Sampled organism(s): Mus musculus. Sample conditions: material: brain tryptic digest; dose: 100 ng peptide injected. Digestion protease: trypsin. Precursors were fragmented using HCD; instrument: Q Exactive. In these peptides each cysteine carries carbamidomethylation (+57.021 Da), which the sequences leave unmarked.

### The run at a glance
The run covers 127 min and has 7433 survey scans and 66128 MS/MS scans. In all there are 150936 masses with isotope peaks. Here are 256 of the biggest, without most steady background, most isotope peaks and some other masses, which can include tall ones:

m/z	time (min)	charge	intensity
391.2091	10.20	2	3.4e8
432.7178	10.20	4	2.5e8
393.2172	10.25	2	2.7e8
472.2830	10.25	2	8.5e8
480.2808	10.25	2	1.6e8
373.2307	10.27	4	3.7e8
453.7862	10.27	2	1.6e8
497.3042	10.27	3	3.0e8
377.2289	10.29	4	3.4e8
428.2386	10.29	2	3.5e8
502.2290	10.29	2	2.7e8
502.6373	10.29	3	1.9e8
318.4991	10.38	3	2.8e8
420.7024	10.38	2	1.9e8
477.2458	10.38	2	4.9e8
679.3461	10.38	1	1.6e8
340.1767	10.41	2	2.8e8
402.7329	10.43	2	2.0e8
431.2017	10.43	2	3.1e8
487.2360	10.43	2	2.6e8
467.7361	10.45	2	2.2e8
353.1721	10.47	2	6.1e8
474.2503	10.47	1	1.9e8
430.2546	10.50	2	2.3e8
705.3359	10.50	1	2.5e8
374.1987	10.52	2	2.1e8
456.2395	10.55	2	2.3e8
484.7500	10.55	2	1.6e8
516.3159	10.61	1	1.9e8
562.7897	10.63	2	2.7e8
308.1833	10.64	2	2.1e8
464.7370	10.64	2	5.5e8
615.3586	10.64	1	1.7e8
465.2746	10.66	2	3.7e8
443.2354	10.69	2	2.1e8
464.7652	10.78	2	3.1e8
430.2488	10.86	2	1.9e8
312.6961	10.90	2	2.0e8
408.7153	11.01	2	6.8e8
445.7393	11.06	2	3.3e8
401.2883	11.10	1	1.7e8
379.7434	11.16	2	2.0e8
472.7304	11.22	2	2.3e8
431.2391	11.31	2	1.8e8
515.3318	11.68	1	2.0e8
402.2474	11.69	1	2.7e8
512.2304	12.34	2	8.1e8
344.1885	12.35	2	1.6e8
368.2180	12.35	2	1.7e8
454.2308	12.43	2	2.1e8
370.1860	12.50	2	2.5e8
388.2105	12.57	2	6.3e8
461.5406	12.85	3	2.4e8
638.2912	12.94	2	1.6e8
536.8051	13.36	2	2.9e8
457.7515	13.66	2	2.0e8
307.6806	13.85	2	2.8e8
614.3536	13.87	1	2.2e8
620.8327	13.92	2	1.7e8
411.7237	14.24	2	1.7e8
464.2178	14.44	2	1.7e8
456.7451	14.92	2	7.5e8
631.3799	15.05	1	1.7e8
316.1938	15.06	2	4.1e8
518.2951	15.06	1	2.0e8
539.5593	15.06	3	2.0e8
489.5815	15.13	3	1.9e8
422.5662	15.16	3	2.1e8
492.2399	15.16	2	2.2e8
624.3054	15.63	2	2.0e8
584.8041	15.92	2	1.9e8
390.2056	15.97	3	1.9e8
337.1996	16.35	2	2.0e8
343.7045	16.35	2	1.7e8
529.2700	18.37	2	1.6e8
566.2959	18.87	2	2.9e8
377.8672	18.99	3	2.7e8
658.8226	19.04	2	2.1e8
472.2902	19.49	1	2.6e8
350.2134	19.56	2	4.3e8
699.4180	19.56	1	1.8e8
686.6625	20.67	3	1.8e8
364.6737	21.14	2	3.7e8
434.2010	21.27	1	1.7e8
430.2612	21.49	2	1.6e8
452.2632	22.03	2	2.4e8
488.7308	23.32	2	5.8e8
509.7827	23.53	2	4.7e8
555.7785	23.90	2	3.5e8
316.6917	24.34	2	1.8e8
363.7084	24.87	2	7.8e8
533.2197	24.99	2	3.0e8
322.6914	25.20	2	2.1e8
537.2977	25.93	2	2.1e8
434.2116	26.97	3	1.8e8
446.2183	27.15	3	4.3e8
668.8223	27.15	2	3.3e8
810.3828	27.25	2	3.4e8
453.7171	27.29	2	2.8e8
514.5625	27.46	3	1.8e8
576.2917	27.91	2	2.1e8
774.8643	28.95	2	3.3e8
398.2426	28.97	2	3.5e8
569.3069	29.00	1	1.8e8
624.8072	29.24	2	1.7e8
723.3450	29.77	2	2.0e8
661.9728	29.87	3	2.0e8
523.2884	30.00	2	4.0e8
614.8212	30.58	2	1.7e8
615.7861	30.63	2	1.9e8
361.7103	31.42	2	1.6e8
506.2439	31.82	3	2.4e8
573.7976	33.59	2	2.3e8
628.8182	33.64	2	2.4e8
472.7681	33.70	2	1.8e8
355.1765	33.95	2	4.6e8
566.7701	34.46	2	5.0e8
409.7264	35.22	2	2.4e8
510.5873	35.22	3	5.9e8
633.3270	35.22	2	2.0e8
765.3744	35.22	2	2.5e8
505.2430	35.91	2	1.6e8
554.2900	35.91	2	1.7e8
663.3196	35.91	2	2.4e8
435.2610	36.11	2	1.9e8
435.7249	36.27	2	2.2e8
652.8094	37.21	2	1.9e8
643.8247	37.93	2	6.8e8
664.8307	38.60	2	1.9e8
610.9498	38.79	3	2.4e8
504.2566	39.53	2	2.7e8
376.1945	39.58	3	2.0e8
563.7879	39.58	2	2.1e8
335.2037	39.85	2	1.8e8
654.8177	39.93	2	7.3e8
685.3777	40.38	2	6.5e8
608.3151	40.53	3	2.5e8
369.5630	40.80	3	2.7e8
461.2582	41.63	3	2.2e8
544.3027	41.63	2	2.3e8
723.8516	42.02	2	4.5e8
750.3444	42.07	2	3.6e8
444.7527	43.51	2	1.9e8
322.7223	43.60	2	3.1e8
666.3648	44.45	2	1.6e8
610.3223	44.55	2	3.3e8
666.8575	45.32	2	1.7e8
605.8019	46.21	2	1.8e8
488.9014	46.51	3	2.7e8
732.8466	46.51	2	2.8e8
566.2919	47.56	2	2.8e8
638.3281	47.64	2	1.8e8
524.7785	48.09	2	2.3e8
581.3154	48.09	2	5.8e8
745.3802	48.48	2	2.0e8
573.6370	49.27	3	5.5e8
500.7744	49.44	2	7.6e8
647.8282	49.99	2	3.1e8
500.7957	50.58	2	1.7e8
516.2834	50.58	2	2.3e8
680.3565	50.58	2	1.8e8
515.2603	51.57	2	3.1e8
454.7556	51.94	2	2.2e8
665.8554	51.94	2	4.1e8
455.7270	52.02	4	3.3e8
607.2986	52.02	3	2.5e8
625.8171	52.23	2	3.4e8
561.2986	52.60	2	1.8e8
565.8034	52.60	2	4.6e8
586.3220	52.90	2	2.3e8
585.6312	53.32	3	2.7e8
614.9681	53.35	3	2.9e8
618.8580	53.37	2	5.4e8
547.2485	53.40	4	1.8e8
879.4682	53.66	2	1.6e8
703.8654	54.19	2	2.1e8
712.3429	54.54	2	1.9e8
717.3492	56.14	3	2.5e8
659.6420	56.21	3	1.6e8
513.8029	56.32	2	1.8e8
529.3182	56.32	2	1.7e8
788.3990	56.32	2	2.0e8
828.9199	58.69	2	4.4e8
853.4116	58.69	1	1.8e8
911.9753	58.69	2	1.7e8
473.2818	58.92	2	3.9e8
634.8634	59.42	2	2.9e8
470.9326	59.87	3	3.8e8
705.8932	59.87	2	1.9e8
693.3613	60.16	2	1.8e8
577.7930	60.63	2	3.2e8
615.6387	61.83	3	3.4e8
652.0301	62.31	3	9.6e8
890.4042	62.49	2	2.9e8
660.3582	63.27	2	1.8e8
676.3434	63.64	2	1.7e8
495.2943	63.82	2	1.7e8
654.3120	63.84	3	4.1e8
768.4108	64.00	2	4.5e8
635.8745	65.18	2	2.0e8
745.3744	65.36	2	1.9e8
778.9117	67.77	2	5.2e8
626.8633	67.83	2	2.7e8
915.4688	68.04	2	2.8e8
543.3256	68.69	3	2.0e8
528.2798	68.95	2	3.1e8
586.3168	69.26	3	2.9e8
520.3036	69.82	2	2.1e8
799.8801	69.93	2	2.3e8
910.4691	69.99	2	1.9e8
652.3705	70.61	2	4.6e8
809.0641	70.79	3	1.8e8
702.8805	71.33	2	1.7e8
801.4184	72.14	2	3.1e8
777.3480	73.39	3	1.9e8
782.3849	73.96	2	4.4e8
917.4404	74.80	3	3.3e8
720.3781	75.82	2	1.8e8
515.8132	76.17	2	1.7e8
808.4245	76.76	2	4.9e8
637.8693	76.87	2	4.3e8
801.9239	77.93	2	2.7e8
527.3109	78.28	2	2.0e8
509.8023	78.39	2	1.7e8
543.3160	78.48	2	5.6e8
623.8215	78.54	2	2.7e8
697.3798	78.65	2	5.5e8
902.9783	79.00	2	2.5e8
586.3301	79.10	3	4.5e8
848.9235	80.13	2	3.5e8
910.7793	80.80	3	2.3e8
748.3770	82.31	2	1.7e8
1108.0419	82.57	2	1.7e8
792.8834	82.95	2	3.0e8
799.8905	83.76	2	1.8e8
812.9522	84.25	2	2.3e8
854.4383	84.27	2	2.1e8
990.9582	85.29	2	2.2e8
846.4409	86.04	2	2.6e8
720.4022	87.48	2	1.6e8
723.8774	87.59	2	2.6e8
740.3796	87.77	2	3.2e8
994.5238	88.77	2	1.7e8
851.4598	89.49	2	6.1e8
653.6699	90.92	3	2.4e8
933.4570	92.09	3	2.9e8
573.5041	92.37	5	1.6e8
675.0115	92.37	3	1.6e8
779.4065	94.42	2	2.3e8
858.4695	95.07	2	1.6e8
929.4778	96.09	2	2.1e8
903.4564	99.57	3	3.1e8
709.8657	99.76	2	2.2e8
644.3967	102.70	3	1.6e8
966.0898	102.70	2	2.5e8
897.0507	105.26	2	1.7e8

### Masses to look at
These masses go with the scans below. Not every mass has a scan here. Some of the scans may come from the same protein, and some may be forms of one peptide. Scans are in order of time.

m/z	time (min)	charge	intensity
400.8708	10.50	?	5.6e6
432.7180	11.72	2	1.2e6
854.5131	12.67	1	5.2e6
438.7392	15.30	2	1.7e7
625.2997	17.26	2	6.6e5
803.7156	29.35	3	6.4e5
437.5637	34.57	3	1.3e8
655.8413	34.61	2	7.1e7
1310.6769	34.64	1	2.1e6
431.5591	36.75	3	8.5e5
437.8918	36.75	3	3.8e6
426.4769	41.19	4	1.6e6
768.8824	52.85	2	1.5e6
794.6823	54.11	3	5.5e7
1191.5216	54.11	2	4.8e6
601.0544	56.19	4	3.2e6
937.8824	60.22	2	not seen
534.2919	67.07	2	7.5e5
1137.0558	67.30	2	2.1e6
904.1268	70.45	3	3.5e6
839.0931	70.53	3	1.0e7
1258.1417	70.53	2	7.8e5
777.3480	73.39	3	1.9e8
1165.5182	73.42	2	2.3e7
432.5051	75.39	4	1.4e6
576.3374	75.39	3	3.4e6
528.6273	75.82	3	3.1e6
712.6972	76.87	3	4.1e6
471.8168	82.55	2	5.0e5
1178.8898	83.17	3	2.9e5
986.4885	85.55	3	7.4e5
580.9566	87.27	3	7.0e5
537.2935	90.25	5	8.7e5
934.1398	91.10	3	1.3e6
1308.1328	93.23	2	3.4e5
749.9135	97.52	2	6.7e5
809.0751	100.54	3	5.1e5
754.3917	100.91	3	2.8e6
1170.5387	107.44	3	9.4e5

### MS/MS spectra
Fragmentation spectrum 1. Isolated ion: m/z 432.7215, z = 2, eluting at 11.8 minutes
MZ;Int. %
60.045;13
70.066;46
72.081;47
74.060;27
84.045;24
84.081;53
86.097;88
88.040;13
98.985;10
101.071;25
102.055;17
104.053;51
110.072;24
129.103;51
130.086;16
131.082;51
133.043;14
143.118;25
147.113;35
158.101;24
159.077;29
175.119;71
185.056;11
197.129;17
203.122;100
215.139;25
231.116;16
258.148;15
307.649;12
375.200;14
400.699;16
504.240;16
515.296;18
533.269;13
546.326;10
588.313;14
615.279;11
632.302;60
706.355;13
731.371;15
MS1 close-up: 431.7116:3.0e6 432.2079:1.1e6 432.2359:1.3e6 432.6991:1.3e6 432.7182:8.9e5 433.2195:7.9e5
Match: SACSAIQK [90%]
Protein: von Willebrand factor A domain-containing protein 5A (Vwa5a, Q99KC8)
Matched peaks: 147.113 [y1]; 546.326 [y5]; 706.355 [y6]; 159.077 [b2]; 129.103 [y1-18]; 130.086 [y1-17]; 258.148 [y2-17]; 60.045 [a1]; 131.082 [a2]; 84.045 [immonium Q-17]; 84.081 [immonium K-17]; 86.097 [immonium L/I]; 101.071 [immonium Q]; 133.043 [immonium C(cam)]

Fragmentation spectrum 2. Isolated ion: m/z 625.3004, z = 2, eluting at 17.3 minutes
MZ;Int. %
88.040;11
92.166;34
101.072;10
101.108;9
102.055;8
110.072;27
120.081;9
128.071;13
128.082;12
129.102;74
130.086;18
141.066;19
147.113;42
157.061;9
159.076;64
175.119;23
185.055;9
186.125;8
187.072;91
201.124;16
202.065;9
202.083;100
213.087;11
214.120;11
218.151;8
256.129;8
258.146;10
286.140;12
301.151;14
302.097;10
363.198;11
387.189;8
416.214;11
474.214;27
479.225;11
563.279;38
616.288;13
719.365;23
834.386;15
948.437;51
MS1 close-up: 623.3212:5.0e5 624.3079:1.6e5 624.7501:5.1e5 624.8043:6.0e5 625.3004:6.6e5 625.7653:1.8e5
Match: SLGESAAEEGTAK [99%]
Protein: Ribonuclease P protein subunit p25 (Rpp25, Q91WE3)
Matched peaks: 147.113 [y1]; 218.151 [y2]; 201.124 [b2]; 258.146 [b3]; 387.189 [b4]; 474.214 [b5]; 616.288 [b7]; 129.102 [y1-18]; 130.086 [y1-17]; 101.108 [immonium K]; 102.055 [immonium E]

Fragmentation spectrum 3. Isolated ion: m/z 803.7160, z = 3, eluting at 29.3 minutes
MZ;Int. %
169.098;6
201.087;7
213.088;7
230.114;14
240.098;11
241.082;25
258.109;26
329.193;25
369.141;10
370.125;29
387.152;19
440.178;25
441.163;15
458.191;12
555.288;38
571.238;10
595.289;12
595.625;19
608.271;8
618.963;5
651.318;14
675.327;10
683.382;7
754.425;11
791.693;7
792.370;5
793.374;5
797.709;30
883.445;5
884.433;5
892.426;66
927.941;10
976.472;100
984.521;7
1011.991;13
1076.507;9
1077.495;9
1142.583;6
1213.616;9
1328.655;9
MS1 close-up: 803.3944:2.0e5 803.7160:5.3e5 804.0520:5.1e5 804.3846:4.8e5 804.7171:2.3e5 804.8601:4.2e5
Match: QEEAPAPTQEDAGTTEAKPEPGR [99%]
Protein: Serine/threonine-protein kinase WNK2 (Wnk2, Q3UH66)
Matched peaks: 329.193 [y3]; 555.288 [y5]; 683.382 [y6]; 754.425 [y7]; 984.521 [y9]; 1142.583 [y11]; 1213.616 [y12]; 1328.655 [y13]; 793.374 [y15(2+)]; 892.426 [y17(2+)]; 927.941 [y18(2+)]; 976.472 [y19(2+)]; 1011.991 [y20(2+)]; 1076.507 [y21(2+)]; 258.109 [b2]; 387.152 [b3]; 458.191 [b4]; 240.098 [b2-18]; 241.082 [b2-17]; 369.141 [b3-18]; 370.125 [b3-17]; 440.178 [b4-18]; 441.163 [b4-17]; 608.271 [b6-18]; 230.114 [a2]; 797.709 [p-18(3+)]; 169.098 [int(AP)]; 201.087 [int(EA)]; 571.238 [int(PTQED)]

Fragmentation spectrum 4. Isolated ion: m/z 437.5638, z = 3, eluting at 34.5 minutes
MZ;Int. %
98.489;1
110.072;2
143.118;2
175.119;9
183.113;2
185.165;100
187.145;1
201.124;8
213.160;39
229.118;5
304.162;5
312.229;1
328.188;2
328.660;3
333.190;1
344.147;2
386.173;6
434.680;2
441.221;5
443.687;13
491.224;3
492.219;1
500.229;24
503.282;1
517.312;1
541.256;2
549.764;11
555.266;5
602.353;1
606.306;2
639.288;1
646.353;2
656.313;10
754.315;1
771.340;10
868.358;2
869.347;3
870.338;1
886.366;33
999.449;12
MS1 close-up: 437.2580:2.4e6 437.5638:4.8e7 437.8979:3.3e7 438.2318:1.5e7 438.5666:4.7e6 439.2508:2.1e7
Match: VLVLDDTNHER [99%]
Protein: 2',3'-cyclic-nucleotide 3'-phosphodiesterase (Cnp, P16330)
Matched peaks: 175.119 [y1]; 304.162 [y2]; 441.221 [y3]; 555.266 [y4]; 656.313 [y5]; 328.660 [y5(2+)]; 771.340 [y6]; 386.173 [y6(2+)]; 886.366 [y7]; 443.687 [y7(2+)]; 999.449 [y8]; 500.229 [y8(2+)]; 549.764 [y9(2+)]; 606.306 [y10(2+)]; 213.160 [b2]; 312.229 [b3]; 639.288 [y5-17]; 754.315 [y6-17]; 868.358 [y7-18]; 869.347 [y7-17]; 434.680 [y7-18(2+)]; 491.224 [y8-18(2+)]; 185.165 [a2]; 201.124 [int(LD-28)]; 229.118 [int(LD)]; 328.188 [int(VLD)]; 344.147 [int(LDD)]; 110.072 [immonium H]

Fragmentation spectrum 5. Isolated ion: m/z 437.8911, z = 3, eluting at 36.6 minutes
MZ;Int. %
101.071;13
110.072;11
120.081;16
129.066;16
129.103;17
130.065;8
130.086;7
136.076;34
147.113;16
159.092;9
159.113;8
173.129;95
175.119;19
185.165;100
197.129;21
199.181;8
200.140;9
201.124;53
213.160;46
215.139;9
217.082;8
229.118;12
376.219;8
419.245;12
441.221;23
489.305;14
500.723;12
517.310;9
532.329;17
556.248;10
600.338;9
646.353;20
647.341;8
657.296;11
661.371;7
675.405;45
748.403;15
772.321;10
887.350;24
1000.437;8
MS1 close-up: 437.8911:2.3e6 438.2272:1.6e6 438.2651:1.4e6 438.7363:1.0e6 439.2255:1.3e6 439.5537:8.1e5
Compared with scan 4, the neutral mass is about 0.98 Da heavier. Recurring here: that scan's b2, y1 and y3. Shifted by that mass: that scan's y4 to 556.248, y5 to 657.296, y6 to 772.321, y7 to 887.350, y8 to 1000.437.
Match: VLVLDDTN[+0.9840]HER [99%]
Protein: 2',3'-cyclic-nucleotide 3'-phosphodiesterase (Cnp, P16330)
Matched peaks: 175.119 [y1]; 441.221 [y3]; 556.248 [y4]; 657.296 [y5]; 772.321 [y6]; 887.350 [y7]; 1000.437 [y8]; 500.723 [y8(2+)]; 213.160 [b2]; 185.165 [a2]; 110.072 [immonium H]

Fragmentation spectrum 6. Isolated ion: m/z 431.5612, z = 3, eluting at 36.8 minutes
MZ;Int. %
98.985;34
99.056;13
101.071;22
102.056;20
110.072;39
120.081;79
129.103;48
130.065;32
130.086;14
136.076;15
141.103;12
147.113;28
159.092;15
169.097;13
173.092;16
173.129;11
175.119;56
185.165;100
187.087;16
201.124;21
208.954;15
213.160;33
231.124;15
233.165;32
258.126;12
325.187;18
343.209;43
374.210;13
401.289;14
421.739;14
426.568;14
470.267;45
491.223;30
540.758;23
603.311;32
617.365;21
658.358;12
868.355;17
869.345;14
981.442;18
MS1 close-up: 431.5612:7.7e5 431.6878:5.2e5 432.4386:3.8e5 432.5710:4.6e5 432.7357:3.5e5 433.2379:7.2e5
Match: VLVLD[-18.0106]DTNHER [20%] or VLVLDD[-18.0106]TNHER [15%]
Protein: 2',3'-cyclic-nucleotide 3'-phosphodiesterase (Cnp, P16330), if the peptide is right
Matched peaks, assuming the first: 175.119 [y1]; 868.355 [y7]; 981.442 [y8]; 491.223 [y8(2+)]; 540.758 [y9(2+)]; 213.160 [b2]; 185.165 [a2]; 102.056 [immonium E]; 110.072 [immonium H]

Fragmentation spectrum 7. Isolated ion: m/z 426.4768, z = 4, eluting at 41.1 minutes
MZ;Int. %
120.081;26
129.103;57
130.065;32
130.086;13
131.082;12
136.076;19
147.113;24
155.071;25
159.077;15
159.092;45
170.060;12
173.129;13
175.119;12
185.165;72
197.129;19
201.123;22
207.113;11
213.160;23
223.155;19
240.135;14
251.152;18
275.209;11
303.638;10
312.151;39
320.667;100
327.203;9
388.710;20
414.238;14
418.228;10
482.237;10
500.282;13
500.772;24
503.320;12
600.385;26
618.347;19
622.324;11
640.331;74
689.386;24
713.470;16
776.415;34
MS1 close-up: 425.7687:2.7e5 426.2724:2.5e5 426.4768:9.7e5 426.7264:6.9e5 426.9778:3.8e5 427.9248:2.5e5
Match: EKNQWQLSADDLKK [90%]
Protein: 2',3'-cyclic-nucleotide 3'-phosphodiesterase (Cnp, P16330)
Matched peaks: 147.113 [y1]; 275.209 [y2]; 503.320 [y4]; 618.347 [y5]; 689.386 [y6]; 776.415 [y7]; 388.710 [y7(2+)]; 129.103 [y1-18]; 130.086 [y1-17]; 500.282 [y9-18(2+)]; 500.772 [y9-17(2+)]; 240.135 [b2-18]; 482.237 [b4-18]; 159.092 [immonium W]

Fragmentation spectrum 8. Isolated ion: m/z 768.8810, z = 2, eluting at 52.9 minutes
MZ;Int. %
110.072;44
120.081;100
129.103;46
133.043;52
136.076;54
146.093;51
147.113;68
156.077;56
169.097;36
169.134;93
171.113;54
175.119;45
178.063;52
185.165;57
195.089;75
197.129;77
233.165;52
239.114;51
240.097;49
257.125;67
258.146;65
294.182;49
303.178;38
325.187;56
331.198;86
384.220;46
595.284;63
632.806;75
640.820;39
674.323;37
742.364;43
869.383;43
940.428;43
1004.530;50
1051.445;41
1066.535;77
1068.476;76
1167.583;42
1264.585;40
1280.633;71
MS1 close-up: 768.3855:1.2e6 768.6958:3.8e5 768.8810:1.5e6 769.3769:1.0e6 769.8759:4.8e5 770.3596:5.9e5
Match: QQPALEQFPEAAAH [65%]
Protein: Band 4.1-like protein 3 (Epb41l3, Q9WV92), if the peptide is right
Matched peaks: 156.077 [y1]; 595.284 [y6]; 1280.633 [y12]; 640.820 [y12(2+)]; 257.125 [b2]; 239.114 [b2-18]; 240.097 [b2-17]; 110.072 [immonium H]; 120.081 [immonium F]

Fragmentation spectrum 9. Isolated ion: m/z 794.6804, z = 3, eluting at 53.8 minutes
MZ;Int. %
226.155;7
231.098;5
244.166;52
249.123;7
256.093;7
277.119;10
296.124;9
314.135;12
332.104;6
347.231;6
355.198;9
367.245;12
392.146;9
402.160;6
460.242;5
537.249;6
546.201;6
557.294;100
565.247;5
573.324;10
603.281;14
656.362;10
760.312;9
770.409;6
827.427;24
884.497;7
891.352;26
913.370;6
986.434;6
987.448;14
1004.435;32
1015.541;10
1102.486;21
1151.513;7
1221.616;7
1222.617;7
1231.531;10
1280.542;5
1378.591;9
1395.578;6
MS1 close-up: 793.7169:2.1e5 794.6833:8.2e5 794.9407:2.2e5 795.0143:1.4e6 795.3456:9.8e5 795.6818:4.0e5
Match: DSAQKDDMIFEDCGNVPSEPK [99%]
Protein: Sodium/potassium-transporting ATPase subunit beta-1 (Atp1b1, P14094)
Matched peaks: 244.166 [y2]; 460.242 [y4]; 557.294 [y5]; 656.362 [y6]; 770.409 [y7]; 827.427 [y8]; 987.448 [y9]; 1102.486 [y10]; 1231.531 [y11]; 1378.591 [y12]; 402.160 [b4]; 760.312 [b7]; 891.352 [b8]; 1004.435 [b9]; 1151.513 [b10]; 1280.542 [b11]; 1395.578 [b12]; 913.370 [b16(2+)]; 226.155 [y2-18]; 355.198 [y3-18]; 256.093 [b3-18]; 314.135 [b6-18(2+)]; 986.434 [b9-18]; 249.123 [int(FE-28)]; 277.119 [int(FE)]; 332.104 [int(CGN)]; 392.146 [int(FED)]

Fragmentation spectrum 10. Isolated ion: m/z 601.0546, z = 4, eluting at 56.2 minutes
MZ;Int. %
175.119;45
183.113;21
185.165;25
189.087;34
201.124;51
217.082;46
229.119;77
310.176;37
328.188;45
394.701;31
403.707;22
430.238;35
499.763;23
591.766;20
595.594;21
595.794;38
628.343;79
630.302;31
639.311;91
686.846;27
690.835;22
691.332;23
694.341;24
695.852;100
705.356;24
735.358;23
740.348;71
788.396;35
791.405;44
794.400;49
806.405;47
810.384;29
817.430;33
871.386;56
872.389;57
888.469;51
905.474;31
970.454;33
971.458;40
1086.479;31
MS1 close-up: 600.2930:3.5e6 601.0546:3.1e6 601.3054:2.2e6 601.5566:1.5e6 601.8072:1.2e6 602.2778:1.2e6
Match: KDLYANTVLSGGTTMYPDIADR [60%]
Protein: a variant or close relative of Actin, cytoplasmic 2 (Actg1, P63260), if the peptide is right
Matched peaks: 175.119 [y1]; 705.356 [b6]; 806.405 [b7]; 403.707 [b7(2+)]; 905.474 [b8]; 740.348 [y14-17(2+)]; 788.396 [b7-18]; 394.701 [b7-18(2+)]

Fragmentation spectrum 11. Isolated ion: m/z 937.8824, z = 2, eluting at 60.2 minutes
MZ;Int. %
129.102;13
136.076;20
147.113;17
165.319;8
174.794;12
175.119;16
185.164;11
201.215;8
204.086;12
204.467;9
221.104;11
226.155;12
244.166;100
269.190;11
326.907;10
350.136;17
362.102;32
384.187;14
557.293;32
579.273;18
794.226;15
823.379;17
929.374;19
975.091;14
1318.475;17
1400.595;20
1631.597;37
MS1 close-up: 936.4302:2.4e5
Match: DDMIFEDCGNVPSEPK with a sodium ion in place of a proton (+21.982 Da) (unlocalised) [40%]
Protein: Sodium/potassium-transporting ATPase subunit beta-1 (Atp1b1, P14094), if the peptide is right
Matched peaks: 147.113 [y1]; 244.166 [y2]; 557.293 [y5]; 362.102 [b3]; 1318.475 [b11]; 1631.597 [b14]; 129.102 [y1-18]; 226.155 [y2-18]; 929.374 [p-17(2+)]

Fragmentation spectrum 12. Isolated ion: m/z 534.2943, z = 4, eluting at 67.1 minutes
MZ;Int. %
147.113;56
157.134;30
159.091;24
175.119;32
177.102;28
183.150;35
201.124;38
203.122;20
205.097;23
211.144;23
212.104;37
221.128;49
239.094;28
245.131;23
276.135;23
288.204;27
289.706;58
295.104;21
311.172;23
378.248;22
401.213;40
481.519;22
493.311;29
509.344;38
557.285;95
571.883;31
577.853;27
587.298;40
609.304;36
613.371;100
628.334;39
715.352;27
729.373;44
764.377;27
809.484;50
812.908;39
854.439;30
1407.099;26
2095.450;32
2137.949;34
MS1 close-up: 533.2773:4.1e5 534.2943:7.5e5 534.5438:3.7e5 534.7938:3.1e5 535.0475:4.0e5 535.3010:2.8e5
Match: LGKPLPPNVGFFHTAPPMGR with an M+1 precursor [90%]
Protein: Serine/threonine-protein kinase WNK2 (Wnk2, Q3UH66)
Matched peaks: 175.119 [y1]; 557.285 [y5]; 628.334 [y6]; 729.373 [y7]; 609.304 [y11(2+)]; 764.377 [y14(2+)]; 812.908 [y15(2+)]; 509.344 [b5]; 378.248 [b4-18]; 311.172 [int(PNV)]

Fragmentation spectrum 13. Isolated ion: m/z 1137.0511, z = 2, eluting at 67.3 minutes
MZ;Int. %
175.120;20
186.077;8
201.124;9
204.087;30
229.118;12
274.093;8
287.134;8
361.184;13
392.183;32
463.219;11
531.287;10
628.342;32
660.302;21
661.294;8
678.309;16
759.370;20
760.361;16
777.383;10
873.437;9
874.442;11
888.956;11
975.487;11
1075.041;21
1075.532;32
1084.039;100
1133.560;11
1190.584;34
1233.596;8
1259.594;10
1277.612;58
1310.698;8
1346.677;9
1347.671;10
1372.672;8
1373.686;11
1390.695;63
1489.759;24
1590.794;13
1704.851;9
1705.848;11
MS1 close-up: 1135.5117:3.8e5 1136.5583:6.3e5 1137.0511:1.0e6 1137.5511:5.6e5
Match: DLYANTVLSGGTTMYPDIADR [90%]
Protein: a variant or close relative of Actin, cytoplasmic 2 (Actg1, P63260)
Matched peaks: 175.120 [y1]; 361.184 [y3]; 229.118 [b2]; 392.183 [b3]; 463.219 [b4]; 678.309 [b6]; 777.383 [b7]; 660.302 [b6-18]; 661.294 [b6-17]; 759.370 [b7-18]; 760.361 [b7-17]; 873.437 [b8-17]; 201.124 [a2]; 287.134 [int(ANT)]

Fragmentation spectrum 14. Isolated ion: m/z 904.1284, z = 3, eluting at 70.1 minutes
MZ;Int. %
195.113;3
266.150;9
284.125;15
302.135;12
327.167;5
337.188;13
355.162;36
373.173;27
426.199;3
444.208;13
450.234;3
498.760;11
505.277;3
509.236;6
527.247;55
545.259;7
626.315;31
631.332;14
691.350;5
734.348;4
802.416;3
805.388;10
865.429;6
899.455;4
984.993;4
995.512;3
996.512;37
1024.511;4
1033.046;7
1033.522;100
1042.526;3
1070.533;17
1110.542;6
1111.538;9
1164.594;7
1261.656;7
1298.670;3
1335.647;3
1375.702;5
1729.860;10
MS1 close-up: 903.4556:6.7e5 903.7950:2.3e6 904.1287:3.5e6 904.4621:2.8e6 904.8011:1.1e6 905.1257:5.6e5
Match: unassigned

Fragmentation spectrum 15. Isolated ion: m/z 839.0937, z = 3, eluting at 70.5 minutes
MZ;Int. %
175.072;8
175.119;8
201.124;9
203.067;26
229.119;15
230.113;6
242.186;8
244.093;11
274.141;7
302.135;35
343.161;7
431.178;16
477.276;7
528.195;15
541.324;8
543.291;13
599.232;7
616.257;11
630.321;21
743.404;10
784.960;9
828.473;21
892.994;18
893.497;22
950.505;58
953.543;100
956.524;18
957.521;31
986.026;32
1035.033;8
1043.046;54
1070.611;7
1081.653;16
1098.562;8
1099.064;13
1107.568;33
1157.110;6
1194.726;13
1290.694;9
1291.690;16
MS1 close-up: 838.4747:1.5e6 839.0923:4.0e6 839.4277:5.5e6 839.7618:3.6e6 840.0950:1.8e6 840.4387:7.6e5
Match: SDVENADESSSSILKPLISPAAER [99%]
Protein: Electrogenic sodium bicarbonate cotransporter 1 (Slc4a4, O88343)
Matched peaks: 175.119 [y1]; 543.291 [y5]; 630.321 [y6]; 743.404 [y7]; 953.543 [y9]; 477.276 [y9(2+)]; 541.324 [y10(2+)]; 1194.726 [y11]; 784.960 [y15(2+)]; 828.473 [y16(2+)]; 892.994 [y17(2+)]; 950.505 [y18(2+)]; 986.026 [y19(2+)]; 1043.046 [y20(2+)]; 1107.568 [y21(2+)]; 1157.110 [y22(2+)]; 203.067 [b2]; 302.135 [b3]; 431.178 [b4]; 616.257 [b6]; 1098.562 [y21-18(2+)]; 1099.064 [y21-17(2+)]; 528.195 [b5-17]; 599.232 [b6-17]; 175.072 [a2]; 274.141 [a3]; 201.124 [int(SI)]; 229.119 [int(VE)]; 242.186 [int(LK)]; 244.093 [int(EN)]; 343.161 [int(VEN)]; 893.497 [y17(2+) M+1]

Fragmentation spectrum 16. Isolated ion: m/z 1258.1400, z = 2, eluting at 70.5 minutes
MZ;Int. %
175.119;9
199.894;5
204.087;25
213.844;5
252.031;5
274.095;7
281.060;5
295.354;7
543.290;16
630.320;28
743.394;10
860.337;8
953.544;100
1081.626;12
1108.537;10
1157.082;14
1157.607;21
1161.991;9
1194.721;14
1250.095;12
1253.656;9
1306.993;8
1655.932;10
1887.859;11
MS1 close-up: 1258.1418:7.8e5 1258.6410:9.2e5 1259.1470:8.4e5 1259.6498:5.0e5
The same neutral mass as scan 15, at another charge and at about the same time. The peaks in common include scan 15's y1, y5, y6, y7, y9 and y11.
Match: SDVENADESSSSILKPLISPAAER [90%]
Protein: Electrogenic sodium bicarbonate cotransporter 1 (Slc4a4, O88343)
Matched peaks: 175.119 [y1]; 543.290 [y5]; 630.320 [y6]; 743.394 [y7]; 953.544 [y9]; 1081.626 [y10]; 1194.721 [y11]; 1655.932 [y16]; 860.337 [b8]

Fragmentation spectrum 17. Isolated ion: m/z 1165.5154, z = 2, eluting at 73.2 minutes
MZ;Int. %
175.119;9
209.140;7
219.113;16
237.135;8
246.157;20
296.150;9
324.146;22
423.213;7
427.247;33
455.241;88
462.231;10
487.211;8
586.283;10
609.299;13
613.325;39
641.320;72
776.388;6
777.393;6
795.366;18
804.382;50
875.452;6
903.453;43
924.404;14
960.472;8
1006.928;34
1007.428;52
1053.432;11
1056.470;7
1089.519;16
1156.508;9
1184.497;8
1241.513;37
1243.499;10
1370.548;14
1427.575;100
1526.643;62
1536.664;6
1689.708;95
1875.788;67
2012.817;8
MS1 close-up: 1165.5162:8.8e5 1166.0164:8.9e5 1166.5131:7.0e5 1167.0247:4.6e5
Match: AFVHWYVGEGMEEGEFSEAR [99%]
Protein: Tubulin alpha-1A chain (Tuba1a, P68369) (or a close relative)
Matched peaks: 175.119 [y1]; 246.157 [y2]; 462.231 [y4]; 609.299 [y5]; 795.366 [y7]; 924.404 [y8]; 1184.497 [y10]; 1241.513 [y11]; 1370.548 [y12]; 1427.575 [y13]; 1526.643 [y14]; 1689.708 [y15]; 1875.788 [y16]; 1006.928 [y17(2+)]; 1056.470 [y18(2+)]; 219.113 [b2]; 455.241 [b4]; 641.320 [b5]; 804.382 [b6]; 903.453 [b7]; 960.472 [b8]; 1089.519 [b9]; 427.247 [a4]; 613.325 [a5]; 776.388 [a6]; 875.452 [a7]; 1156.508 [p-18(2+)]; 209.140 [int(VH-28)]; 237.135 [int(VH)]; 296.150 [int(HW-28)]; 324.146 [int(HW)]; 423.213 [int(VHW)]; 487.211 [int(HWY)]; 1007.428 [y17(2+) M+1]

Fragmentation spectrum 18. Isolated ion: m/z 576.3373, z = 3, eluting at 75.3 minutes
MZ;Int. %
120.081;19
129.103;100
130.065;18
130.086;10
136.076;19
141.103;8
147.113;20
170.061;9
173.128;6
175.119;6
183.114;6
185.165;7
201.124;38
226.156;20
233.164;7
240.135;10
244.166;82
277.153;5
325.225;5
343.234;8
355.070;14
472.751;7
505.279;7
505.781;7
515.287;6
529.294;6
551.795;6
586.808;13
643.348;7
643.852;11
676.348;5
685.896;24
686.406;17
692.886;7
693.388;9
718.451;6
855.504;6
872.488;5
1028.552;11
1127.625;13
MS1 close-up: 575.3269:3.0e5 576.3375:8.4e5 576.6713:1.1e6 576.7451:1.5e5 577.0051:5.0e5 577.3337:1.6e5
Match: DIKPAALYHYLVVPK [99%]
Protein: Adenosine 5'-monophosphoramidase HINT3 (Hint3, Q9CPS6)
Matched peaks: 147.113 [y1]; 244.166 [y2]; 343.234 [y3]; 718.451 [y6]; 855.504 [y7]; 685.896 [y12(2+)]; 872.488 [b8]; 505.279 [b9(2+)]; 586.808 [b10(2+)]; 643.348 [b11(2+)]; 692.886 [b12(2+)]; 129.103 [y1-18]; 130.086 [y1-17]; 226.156 [y2-18]; 325.225 [y3-18]; 201.124 [a2]; 240.135 [int(PAA)]; 277.153 [int(LY)]; 136.076 [immonium Y]; 505.781 [b9(2+) M+1]; 693.388 [b12(2+) M+1]

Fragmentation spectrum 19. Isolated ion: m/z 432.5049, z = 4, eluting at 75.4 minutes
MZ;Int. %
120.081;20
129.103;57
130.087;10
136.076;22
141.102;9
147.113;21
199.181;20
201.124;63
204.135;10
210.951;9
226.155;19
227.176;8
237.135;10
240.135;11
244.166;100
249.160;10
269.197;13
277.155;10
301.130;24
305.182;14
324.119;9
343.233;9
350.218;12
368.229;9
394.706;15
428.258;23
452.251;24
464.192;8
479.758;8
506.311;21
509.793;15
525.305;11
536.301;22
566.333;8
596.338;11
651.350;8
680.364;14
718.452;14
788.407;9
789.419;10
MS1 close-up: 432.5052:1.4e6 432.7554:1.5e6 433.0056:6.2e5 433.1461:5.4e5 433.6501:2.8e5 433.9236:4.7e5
The same neutral mass as scan 18, at another charge and at about the same time. The peaks in common include that scan's y1, y2, y3 and y6.
Match: DIKPAALYHYLVVPK [99%]
Protein: Adenosine 5'-monophosphoramidase HINT3 (Hint3, Q9CPS6)
Matched peaks: 147.113 [y1]; 244.166 [y2]; 343.233 [y3]; 718.452 [y6]; 428.258 [y7(2+)]; 509.793 [y8(2+)]; 566.333 [y9(2+)]; 525.305 [b5]; 596.338 [b6]; 129.103 [y1-18]; 130.087 [y1-17]; 226.155 [y2-18]; 201.124 [a2]; 240.135 [int(PAA)]; 249.160 [int(LY-28)]; 277.155 [int(LY)]; 301.130 [int(YH)]; 368.229 [int(KPAA)]; 464.192 [int(YHY)]; 136.076 [immonium Y]

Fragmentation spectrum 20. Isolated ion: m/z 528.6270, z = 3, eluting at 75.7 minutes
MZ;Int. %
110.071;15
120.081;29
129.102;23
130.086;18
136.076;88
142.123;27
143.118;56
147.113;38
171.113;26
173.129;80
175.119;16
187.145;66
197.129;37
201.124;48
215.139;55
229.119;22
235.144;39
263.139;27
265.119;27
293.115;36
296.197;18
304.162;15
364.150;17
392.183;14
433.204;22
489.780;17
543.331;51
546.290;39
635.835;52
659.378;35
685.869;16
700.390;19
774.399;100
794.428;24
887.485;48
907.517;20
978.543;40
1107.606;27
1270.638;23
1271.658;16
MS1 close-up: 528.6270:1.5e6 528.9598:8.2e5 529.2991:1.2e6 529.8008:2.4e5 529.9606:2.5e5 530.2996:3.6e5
Match: ITVYEALNHPWLK [99%]
Protein: Peripheral plasma membrane protein CASK (Cask, O70589)
Matched peaks: 147.113 [y1]; 543.331 [y4]; 794.428 [y6]; 907.517 [y7]; 978.543 [y8]; 489.780 [y8(2+)]; 1107.606 [y9]; 1270.638 [y10]; 635.835 [y10(2+)]; 215.139 [b2]; 129.102 [y1-18]; 130.086 [y1-17]; 197.129 [b2-18]; 296.197 [b3-18]; 187.145 [a2]; 173.129 [int(TV-28)]; 201.124 [int(TV)]; 235.144 [int(VY-28)]; 263.139 [int(VY)]; 265.119 [int(YE-28)]; 293.115 [int(YE)]; 364.150 [int(YEA)]; 392.183 [int(VYE)]; 110.071 [immonium H]; 136.076 [immonium Y]
Apparently also in the isolation window: GIIDLIEER/2 at m/z 529.30, with 171.113 [b2]; 175.119 [y1]; 304.162 [y2]; 433.204 [y3]; 546.290 [y4]; 659.378 [y5]; 774.399 [y6]; 887.485 [y7]

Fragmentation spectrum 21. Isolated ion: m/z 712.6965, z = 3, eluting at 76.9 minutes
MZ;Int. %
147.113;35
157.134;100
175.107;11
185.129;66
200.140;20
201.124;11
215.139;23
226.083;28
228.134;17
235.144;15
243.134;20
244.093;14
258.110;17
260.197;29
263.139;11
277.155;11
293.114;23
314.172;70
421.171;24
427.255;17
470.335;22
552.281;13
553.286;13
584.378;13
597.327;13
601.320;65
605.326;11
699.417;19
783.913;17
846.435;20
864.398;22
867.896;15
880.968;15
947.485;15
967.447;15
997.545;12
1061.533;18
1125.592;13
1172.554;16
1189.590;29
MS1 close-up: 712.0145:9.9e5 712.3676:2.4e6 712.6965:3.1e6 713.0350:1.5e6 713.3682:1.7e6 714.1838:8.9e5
Match: AIEIYEQVGANTM[+15.9949]DNPLLK with an M+1 precursor [80%] or AIEIYEQ[+0.9840]VGANTM[+15.9949]DNPLLK [5%]
Protein: Beta-soluble NSF attachment protein (Napb, P28663)
Matched peaks, assuming the first: 147.113 [y1]; 260.197 [y2]; 470.335 [y4]; 584.378 [y5]; 846.435 [y7]; 947.485 [y8]; 1061.533 [y9]; 1189.590 [y11]; 185.129 [b2]; 314.172 [b3]; 427.255 [b4]; 1125.592 [y11-64]; 1172.554 [y11-17]; 157.134 [a2]; 200.140 [int(QV-28)]; 215.139 [int(IE-28)]; 228.134 [int(QV)]; 243.134 [int(IE)]; 258.110 [int(EQ)]; 277.155 [int(IY)]; 293.114 [int(YE)]; 421.171 [int(YEQ)]

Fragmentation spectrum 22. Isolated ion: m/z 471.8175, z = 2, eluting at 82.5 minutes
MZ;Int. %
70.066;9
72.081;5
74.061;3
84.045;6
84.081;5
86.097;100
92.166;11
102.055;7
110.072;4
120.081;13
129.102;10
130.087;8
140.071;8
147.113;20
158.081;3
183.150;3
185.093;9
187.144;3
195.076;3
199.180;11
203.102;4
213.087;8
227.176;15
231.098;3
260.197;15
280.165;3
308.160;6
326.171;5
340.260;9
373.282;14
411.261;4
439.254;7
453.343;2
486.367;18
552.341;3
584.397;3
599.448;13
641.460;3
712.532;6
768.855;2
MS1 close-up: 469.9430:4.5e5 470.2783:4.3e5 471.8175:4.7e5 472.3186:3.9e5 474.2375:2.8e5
Match: ETLLLLLK [95%]
Protein: von Willebrand factor A domain-containing protein 5A (Vwa5a, Q99KC8)
Matched peaks: 147.113 [y1]; 260.197 [y2]; 373.282 [y3]; 486.367 [y4]; 599.448 [y5]; 712.532 [y6]; 231.098 [b2]; 129.102 [y1-18]; 130.087 [y1-17]; 213.087 [b2-18]; 326.171 [b3-18]; 439.254 [b4-18]; 552.341 [b5-18]; 102.055 [a1]; 203.102 [a2]; 199.180 [int(LL-28)]; 227.176 [int(LL)]; 340.260 [int(LLL)]; 453.343 [int(LLLL)]; 74.061 [immonium T]; 84.045 [immonium E-18]; 84.081 [immonium K-17]; 86.097 [immonium L/I]

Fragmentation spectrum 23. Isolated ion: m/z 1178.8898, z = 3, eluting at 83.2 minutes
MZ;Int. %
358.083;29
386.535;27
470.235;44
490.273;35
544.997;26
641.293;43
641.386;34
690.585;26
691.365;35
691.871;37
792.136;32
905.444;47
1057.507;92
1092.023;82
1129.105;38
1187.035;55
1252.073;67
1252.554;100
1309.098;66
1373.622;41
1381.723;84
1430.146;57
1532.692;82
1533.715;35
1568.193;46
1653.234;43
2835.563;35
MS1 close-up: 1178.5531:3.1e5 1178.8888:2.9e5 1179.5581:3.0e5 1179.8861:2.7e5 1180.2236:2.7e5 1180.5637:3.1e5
Match: NIGNAGFNEIMECCLPSEDPVKPNPGSDMIAR with an M+2 precursor [80%] or NIGNAGFN[+0.9840]EIMECCLPSEDPVKPNPGSDMIAR with an M+1 precursor [10%]
Protein: Arf-GAP with SH3 domain, ANK repeat and PH domain-containing protein 2 (Asap2, Q7SIG6)
Matched peaks, assuming the first: 1057.507 [y10]; 1381.723 [y13]; 691.365 [y13(2+)]; 905.444 [y17(2+)]; 1430.146 [y25(2+)]; 1653.234 [y30(2+)]; 470.235 [b5]; 691.871 [y13(2+) M+1]

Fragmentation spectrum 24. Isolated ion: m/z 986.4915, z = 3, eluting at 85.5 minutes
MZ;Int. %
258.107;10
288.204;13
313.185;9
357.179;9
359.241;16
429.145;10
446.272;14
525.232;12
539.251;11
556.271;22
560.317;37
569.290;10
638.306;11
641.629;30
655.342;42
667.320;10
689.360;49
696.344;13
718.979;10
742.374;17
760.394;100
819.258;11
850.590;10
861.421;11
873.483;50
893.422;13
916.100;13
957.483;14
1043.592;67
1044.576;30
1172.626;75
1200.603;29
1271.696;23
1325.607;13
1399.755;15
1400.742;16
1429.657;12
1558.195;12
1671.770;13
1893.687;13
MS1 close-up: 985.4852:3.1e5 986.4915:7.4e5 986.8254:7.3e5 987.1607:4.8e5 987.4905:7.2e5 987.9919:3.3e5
Match: ALQDQVSSQSADAQEQVEGLLAENSALR [99%]
Protein: GRIP1 associated protein 1 (Gripap1, A2AEW8)
Matched peaks: 288.204 [y2]; 359.241 [y3]; 446.272 [y4]; 560.317 [y5]; 689.360 [y6]; 760.394 [y7]; 873.483 [y8]; 1043.592 [y10]; 1172.626 [y11]; 1271.696 [y12]; 1399.755 [y13]; 957.483 [y18(2+)]; 313.185 [b3]; 556.271 [b5]; 655.342 [b6]; 742.374 [b7]; 1429.657 [b14]; 539.251 [b5-17]; 258.107 [int(QE)]; 357.179 [int(LQD)]

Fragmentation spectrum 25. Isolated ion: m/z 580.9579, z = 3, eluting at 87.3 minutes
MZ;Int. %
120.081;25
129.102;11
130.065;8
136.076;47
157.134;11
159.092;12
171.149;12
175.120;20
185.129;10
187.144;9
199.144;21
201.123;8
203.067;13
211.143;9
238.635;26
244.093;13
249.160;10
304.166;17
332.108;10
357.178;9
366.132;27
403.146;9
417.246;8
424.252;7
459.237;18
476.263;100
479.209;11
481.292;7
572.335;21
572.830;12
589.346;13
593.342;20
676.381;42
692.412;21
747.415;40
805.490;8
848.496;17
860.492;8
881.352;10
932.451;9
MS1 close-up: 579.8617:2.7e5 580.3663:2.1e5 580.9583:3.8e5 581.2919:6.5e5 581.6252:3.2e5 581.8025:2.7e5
Match: SDYISEDALASLPGFR [99%]
Protein: Glycerophosphocholine cholinephosphodiesterase ENPP6 (Enpp6, Q8BGN3)
Matched peaks: 175.120 [y1]; 476.263 [y4]; 238.635 [y4(2+)]; 589.346 [y5]; 676.381 [y6]; 747.415 [y7]; 860.492 [y8]; 203.067 [b2]; 366.132 [b3]; 479.209 [b4]; 881.352 [b8]; 459.237 [y4-17]; 157.134 [int(AL-28)]; 185.129 [int(AL)]; 201.123 [int(IS)]; 211.143 [int(LP)]; 332.108 [int(SED)]; 403.146 [int(SEDA)]; 120.081 [immonium F]; 136.076 [immonium Y]

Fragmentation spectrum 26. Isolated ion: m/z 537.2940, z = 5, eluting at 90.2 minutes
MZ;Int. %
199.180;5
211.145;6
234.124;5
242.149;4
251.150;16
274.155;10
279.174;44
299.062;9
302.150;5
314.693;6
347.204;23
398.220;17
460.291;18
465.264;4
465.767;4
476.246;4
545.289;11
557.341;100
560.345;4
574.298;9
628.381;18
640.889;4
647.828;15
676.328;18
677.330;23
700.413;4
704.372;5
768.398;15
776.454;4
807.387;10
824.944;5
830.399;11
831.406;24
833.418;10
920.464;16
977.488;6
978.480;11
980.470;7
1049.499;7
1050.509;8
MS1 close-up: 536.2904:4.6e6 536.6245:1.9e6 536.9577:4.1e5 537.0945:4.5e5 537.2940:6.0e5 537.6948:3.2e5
Match: VVAHMPGDIIIGALFSVHHQPTVDK with an M+1 precursor [90%]
Protein: Metabotropic glutamate receptor 5 (Grm5, Q3UVX5)
Matched peaks: 574.298 [y10(2+)]; 647.828 [y11(2+)]; 704.372 [y12(2+)]; 768.398 [y14(2+)]; 824.944 [y15(2+)]; 807.387 [b8]; 920.464 [b9]

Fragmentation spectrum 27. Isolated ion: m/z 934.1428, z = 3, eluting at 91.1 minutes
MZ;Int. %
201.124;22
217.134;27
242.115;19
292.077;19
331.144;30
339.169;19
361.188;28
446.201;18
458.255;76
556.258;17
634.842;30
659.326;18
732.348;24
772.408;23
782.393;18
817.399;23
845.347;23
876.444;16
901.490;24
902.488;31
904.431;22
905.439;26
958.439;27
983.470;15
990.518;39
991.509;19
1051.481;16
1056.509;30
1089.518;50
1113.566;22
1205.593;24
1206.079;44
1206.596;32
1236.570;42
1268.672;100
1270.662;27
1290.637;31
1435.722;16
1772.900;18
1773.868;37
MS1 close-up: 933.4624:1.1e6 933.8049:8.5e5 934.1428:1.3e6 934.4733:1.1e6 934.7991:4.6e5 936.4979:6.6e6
Match: no reliable match

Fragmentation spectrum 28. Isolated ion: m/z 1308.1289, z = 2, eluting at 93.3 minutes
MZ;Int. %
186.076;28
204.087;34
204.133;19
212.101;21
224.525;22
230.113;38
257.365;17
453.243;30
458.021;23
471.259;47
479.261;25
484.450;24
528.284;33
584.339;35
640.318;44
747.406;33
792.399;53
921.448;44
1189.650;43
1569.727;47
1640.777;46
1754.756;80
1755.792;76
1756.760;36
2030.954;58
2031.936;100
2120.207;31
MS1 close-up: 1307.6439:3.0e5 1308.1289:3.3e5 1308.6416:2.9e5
Match: unknown

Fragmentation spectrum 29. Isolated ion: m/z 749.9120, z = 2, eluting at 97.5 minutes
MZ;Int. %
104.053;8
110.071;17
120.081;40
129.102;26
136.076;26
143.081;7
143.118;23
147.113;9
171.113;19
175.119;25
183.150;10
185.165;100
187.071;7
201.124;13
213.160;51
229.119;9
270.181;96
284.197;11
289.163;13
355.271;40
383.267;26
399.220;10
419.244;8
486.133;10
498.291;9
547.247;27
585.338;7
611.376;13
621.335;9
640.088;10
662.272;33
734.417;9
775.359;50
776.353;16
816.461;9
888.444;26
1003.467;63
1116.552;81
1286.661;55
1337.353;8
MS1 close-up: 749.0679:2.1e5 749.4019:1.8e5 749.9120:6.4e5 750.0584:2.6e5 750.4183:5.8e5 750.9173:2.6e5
Match: LVGILDILDEENR [99%]
Protein: Unconventional myosin-VI (Myo6, Q64331)
Matched peaks: 175.119 [y1]; 289.163 [y2]; 547.247 [y4]; 662.272 [y5]; 775.359 [y6]; 888.444 [y7]; 1003.467 [y8]; 1116.552 [y9]; 1286.661 [y11]; 213.160 [b2]; 270.181 [b3]; 383.267 [b4]; 611.376 [b6]; 185.165 [a2]; 355.271 [a4]; 143.118 [int(GI-28)]; 171.113 [int(GI)]; 201.124 [int(LD-28)]; 229.119 [int(LD)]; 284.197 [int(GIL)]

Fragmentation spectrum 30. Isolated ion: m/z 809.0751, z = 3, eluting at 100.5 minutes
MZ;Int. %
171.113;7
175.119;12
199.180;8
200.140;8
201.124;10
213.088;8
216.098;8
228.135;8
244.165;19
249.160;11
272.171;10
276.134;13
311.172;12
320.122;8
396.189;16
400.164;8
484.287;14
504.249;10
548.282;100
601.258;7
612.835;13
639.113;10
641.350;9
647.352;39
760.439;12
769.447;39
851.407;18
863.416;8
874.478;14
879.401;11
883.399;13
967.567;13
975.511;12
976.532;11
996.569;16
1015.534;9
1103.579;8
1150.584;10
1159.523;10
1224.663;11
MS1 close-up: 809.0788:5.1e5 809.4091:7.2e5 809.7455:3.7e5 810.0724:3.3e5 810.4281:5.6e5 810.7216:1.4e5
Match: FDGALNVDLTEFQTNLVP[+15.9949]YPR [70%]
Protein: Tubulin alpha-1A chain (Tuba1a, P68369) (or a close relative), if the peptide is right
Matched peaks: 175.119 [y1]; 272.171 [y2]; 548.282 [y4]; 647.352 [y5]; 760.439 [y6]; 874.478 [y7]; 975.511 [y8]; 1103.579 [y9]; 320.122 [b3]; 504.249 [b5]; 601.258 [b6-17]

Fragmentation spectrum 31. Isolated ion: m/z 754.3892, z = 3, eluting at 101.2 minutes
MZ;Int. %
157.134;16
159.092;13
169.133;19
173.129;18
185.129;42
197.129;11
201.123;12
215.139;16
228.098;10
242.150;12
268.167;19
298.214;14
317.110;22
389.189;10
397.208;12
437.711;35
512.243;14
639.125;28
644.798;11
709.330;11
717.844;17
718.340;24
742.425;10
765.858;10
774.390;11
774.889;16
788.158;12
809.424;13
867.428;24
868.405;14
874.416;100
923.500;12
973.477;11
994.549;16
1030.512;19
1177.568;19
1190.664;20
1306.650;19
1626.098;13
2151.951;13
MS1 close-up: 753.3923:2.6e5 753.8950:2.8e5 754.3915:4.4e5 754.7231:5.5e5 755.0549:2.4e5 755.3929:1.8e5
Match: LALTEWLQEFGVPHQYSSR [99%]
Protein: Protein O-GlcNAcase (Oga, Q9EQQ9)
Matched peaks: 512.243 [y4]; 389.189 [y6(2+)]; 874.416 [y7]; 437.711 [y7(2+)]; 973.477 [y8]; 1030.512 [y9]; 1177.568 [y10]; 717.844 [y12(2+)]; 774.390 [y13(2+)]; 867.428 [y14(2+)]; 185.129 [b2]; 298.214 [b3]; 644.798 [y11-18(2+)]; 709.330 [y12-17(2+)]; 765.858 [y13-17(2+)]; 157.134 [a2]; 169.133 [int(VP-28)]; 197.129 [int(VP)]; 215.139 [int(LT)]; 242.150 [int(LQ)]; 159.092 [immonium W]; 718.340 [y12(2+) M+1]; 774.889 [y13(2+) M+1]

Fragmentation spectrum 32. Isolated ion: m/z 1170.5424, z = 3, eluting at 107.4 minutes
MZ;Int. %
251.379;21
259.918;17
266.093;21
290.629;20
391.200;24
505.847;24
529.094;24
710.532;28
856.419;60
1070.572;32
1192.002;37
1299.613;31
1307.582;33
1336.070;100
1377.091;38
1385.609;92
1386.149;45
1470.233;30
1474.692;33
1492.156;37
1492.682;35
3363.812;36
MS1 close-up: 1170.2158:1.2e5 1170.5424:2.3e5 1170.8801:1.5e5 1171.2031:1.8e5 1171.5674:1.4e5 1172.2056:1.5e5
Match: YSYLNVVGMVGSIDN[+0.9840]DFCGTDMTIGTDSALHR [30%]
Protein: ATP-dependent 6-phosphofructokinase, platelet type (Pfkp, Q9WUA3), if the peptide is right
Matched peaks: 856.419 [y8]; 1070.572 [y10]; 1474.692 [y14]; 1307.582 [y24(2+)]; 1336.070 [y25(2+)]; 1385.609 [y26(2+)]; 1492.156 [y28(2+)]; 391.200 [y7-18(2+)]; 1299.613 [y12-17]; 1377.091 [y26-17(2+)]

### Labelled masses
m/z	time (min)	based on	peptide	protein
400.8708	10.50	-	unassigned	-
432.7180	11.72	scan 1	SACSAIQK	Vwa5a
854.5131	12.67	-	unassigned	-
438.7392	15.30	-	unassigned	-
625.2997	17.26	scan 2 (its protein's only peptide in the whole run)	SLGESAAEEGTAK	Rpp25 (rests on one peptide)
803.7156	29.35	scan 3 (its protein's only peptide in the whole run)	QEEAPAPTQEDAGTTEAKPEPGR	Wnk2 (rests on one peptide)
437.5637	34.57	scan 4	VLVLDDTNHER	Cnp
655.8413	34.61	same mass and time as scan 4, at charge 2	VLVLDDTNHER	Cnp
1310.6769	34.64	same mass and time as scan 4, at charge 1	VLVLDDTNHER	Cnp
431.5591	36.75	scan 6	VLVLD[-18.0106]DTNHER (only a guess)	Cnp, if the peptide is right
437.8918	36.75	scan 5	VLVLDDTN[+0.9840]HER	Cnp
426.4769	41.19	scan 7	EKNQWQLSADDLKK	Cnp
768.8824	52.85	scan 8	QQPALEQFPEAAAH (uncertain)	Epb41l3, if the peptide is right
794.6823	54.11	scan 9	DSAQKDDMIFEDCGNVPSEPK	Atp1b1
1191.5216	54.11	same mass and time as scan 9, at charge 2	DSAQKDDMIFEDCGNVPSEPK	Atp1b1
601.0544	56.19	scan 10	KDLYANTVLSGGTTMYPDIADR (uncertain)	a variant or close relative of Actg1, if the peptide is right
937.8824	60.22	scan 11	DDMIFEDCGNVPSEPK with a sodium ion in place of a proton (+21.982 Da); the site is not settled (only a guess)	Atp1b1, if the peptide is right
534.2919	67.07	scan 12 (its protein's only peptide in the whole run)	LGKPLPPNVGFFHTAPPMGR with an M+1 precursor	Wnk2 (rests on one peptide)
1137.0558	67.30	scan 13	DLYANTVLSGGTTMYPDIADR	a variant or close relative of Actg1
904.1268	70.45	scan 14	unassigned	-
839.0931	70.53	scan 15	SDVENADESSSSILKPLISPAAER	Slc4a4
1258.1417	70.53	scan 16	SDVENADESSSSILKPLISPAAER	Slc4a4
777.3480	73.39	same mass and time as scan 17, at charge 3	AFVHWYVGEGMEEGEFSEAR	Tuba1a (or a close relative)
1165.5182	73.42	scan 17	AFVHWYVGEGMEEGEFSEAR	Tuba1a (or a close relative)
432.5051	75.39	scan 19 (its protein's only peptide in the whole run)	DIKPAALYHYLVVPK	Hint3 (rests on one peptide)
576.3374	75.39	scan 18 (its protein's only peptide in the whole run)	DIKPAALYHYLVVPK	Hint3 (rests on one peptide)
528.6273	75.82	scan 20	ITVYEALNHPWLK	Cask
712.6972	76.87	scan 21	AIEIYEQVGANTM[+15.9949]DNPLLK with an M+1 precursor (uncertain)	Napb
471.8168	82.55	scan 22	ETLLLLLK	Vwa5a
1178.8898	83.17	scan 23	NIGNAGFNEIMECCLPSEDPVKPNPGSDMIAR with an M+2 precursor (uncertain)	Asap2
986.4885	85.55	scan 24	ALQDQVSSQSADAQEQVEGLLAENSALR	Gripap1
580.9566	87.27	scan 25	SDYISEDALASLPGFR	Enpp6
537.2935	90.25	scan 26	VVAHMPGDIIIGALFSVHHQPTVDK with an M+1 precursor	Grm5
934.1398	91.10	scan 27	unassigned	-
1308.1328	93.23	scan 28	unassigned	-
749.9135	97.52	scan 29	LVGILDILDEENR	Myo6
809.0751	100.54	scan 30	FDGALNVDLTEFQTNLVP[+15.9949]YPR (uncertain)	Tuba1a (or a close relative), if the peptide is right
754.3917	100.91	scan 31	LALTEWLQEFGVPHQYSSR	Oga
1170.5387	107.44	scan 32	YSYLNVVGMVGSIDN[+0.9840]DFCGTDMTIGTDSALHR (only a guess)	Pfkp, if the peptide is right

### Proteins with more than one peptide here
- Scans 1 and 22: 2 peptides of von Willebrand factor A domain-containing protein 5A (Vwa5a, Q99KC8). These scans cover residues 311-318 and 657-664 of its 793 residues.
- Scans 3 and 12: 2 peptides of Serine/threonine-protein kinase WNK2 (Wnk2, Q3UH66). These scans cover residues 145-167 and 1871-1890 of its 2149 residues.
- Scans 4, 5 and 7: 2 peptides of 2',3'-cyclic-nucleotide 3'-phosphodiesterase (Cnp, P16330). These scans cover residues 117-127 and 162-175 of its 420 residues. Scan 6 may belong here too.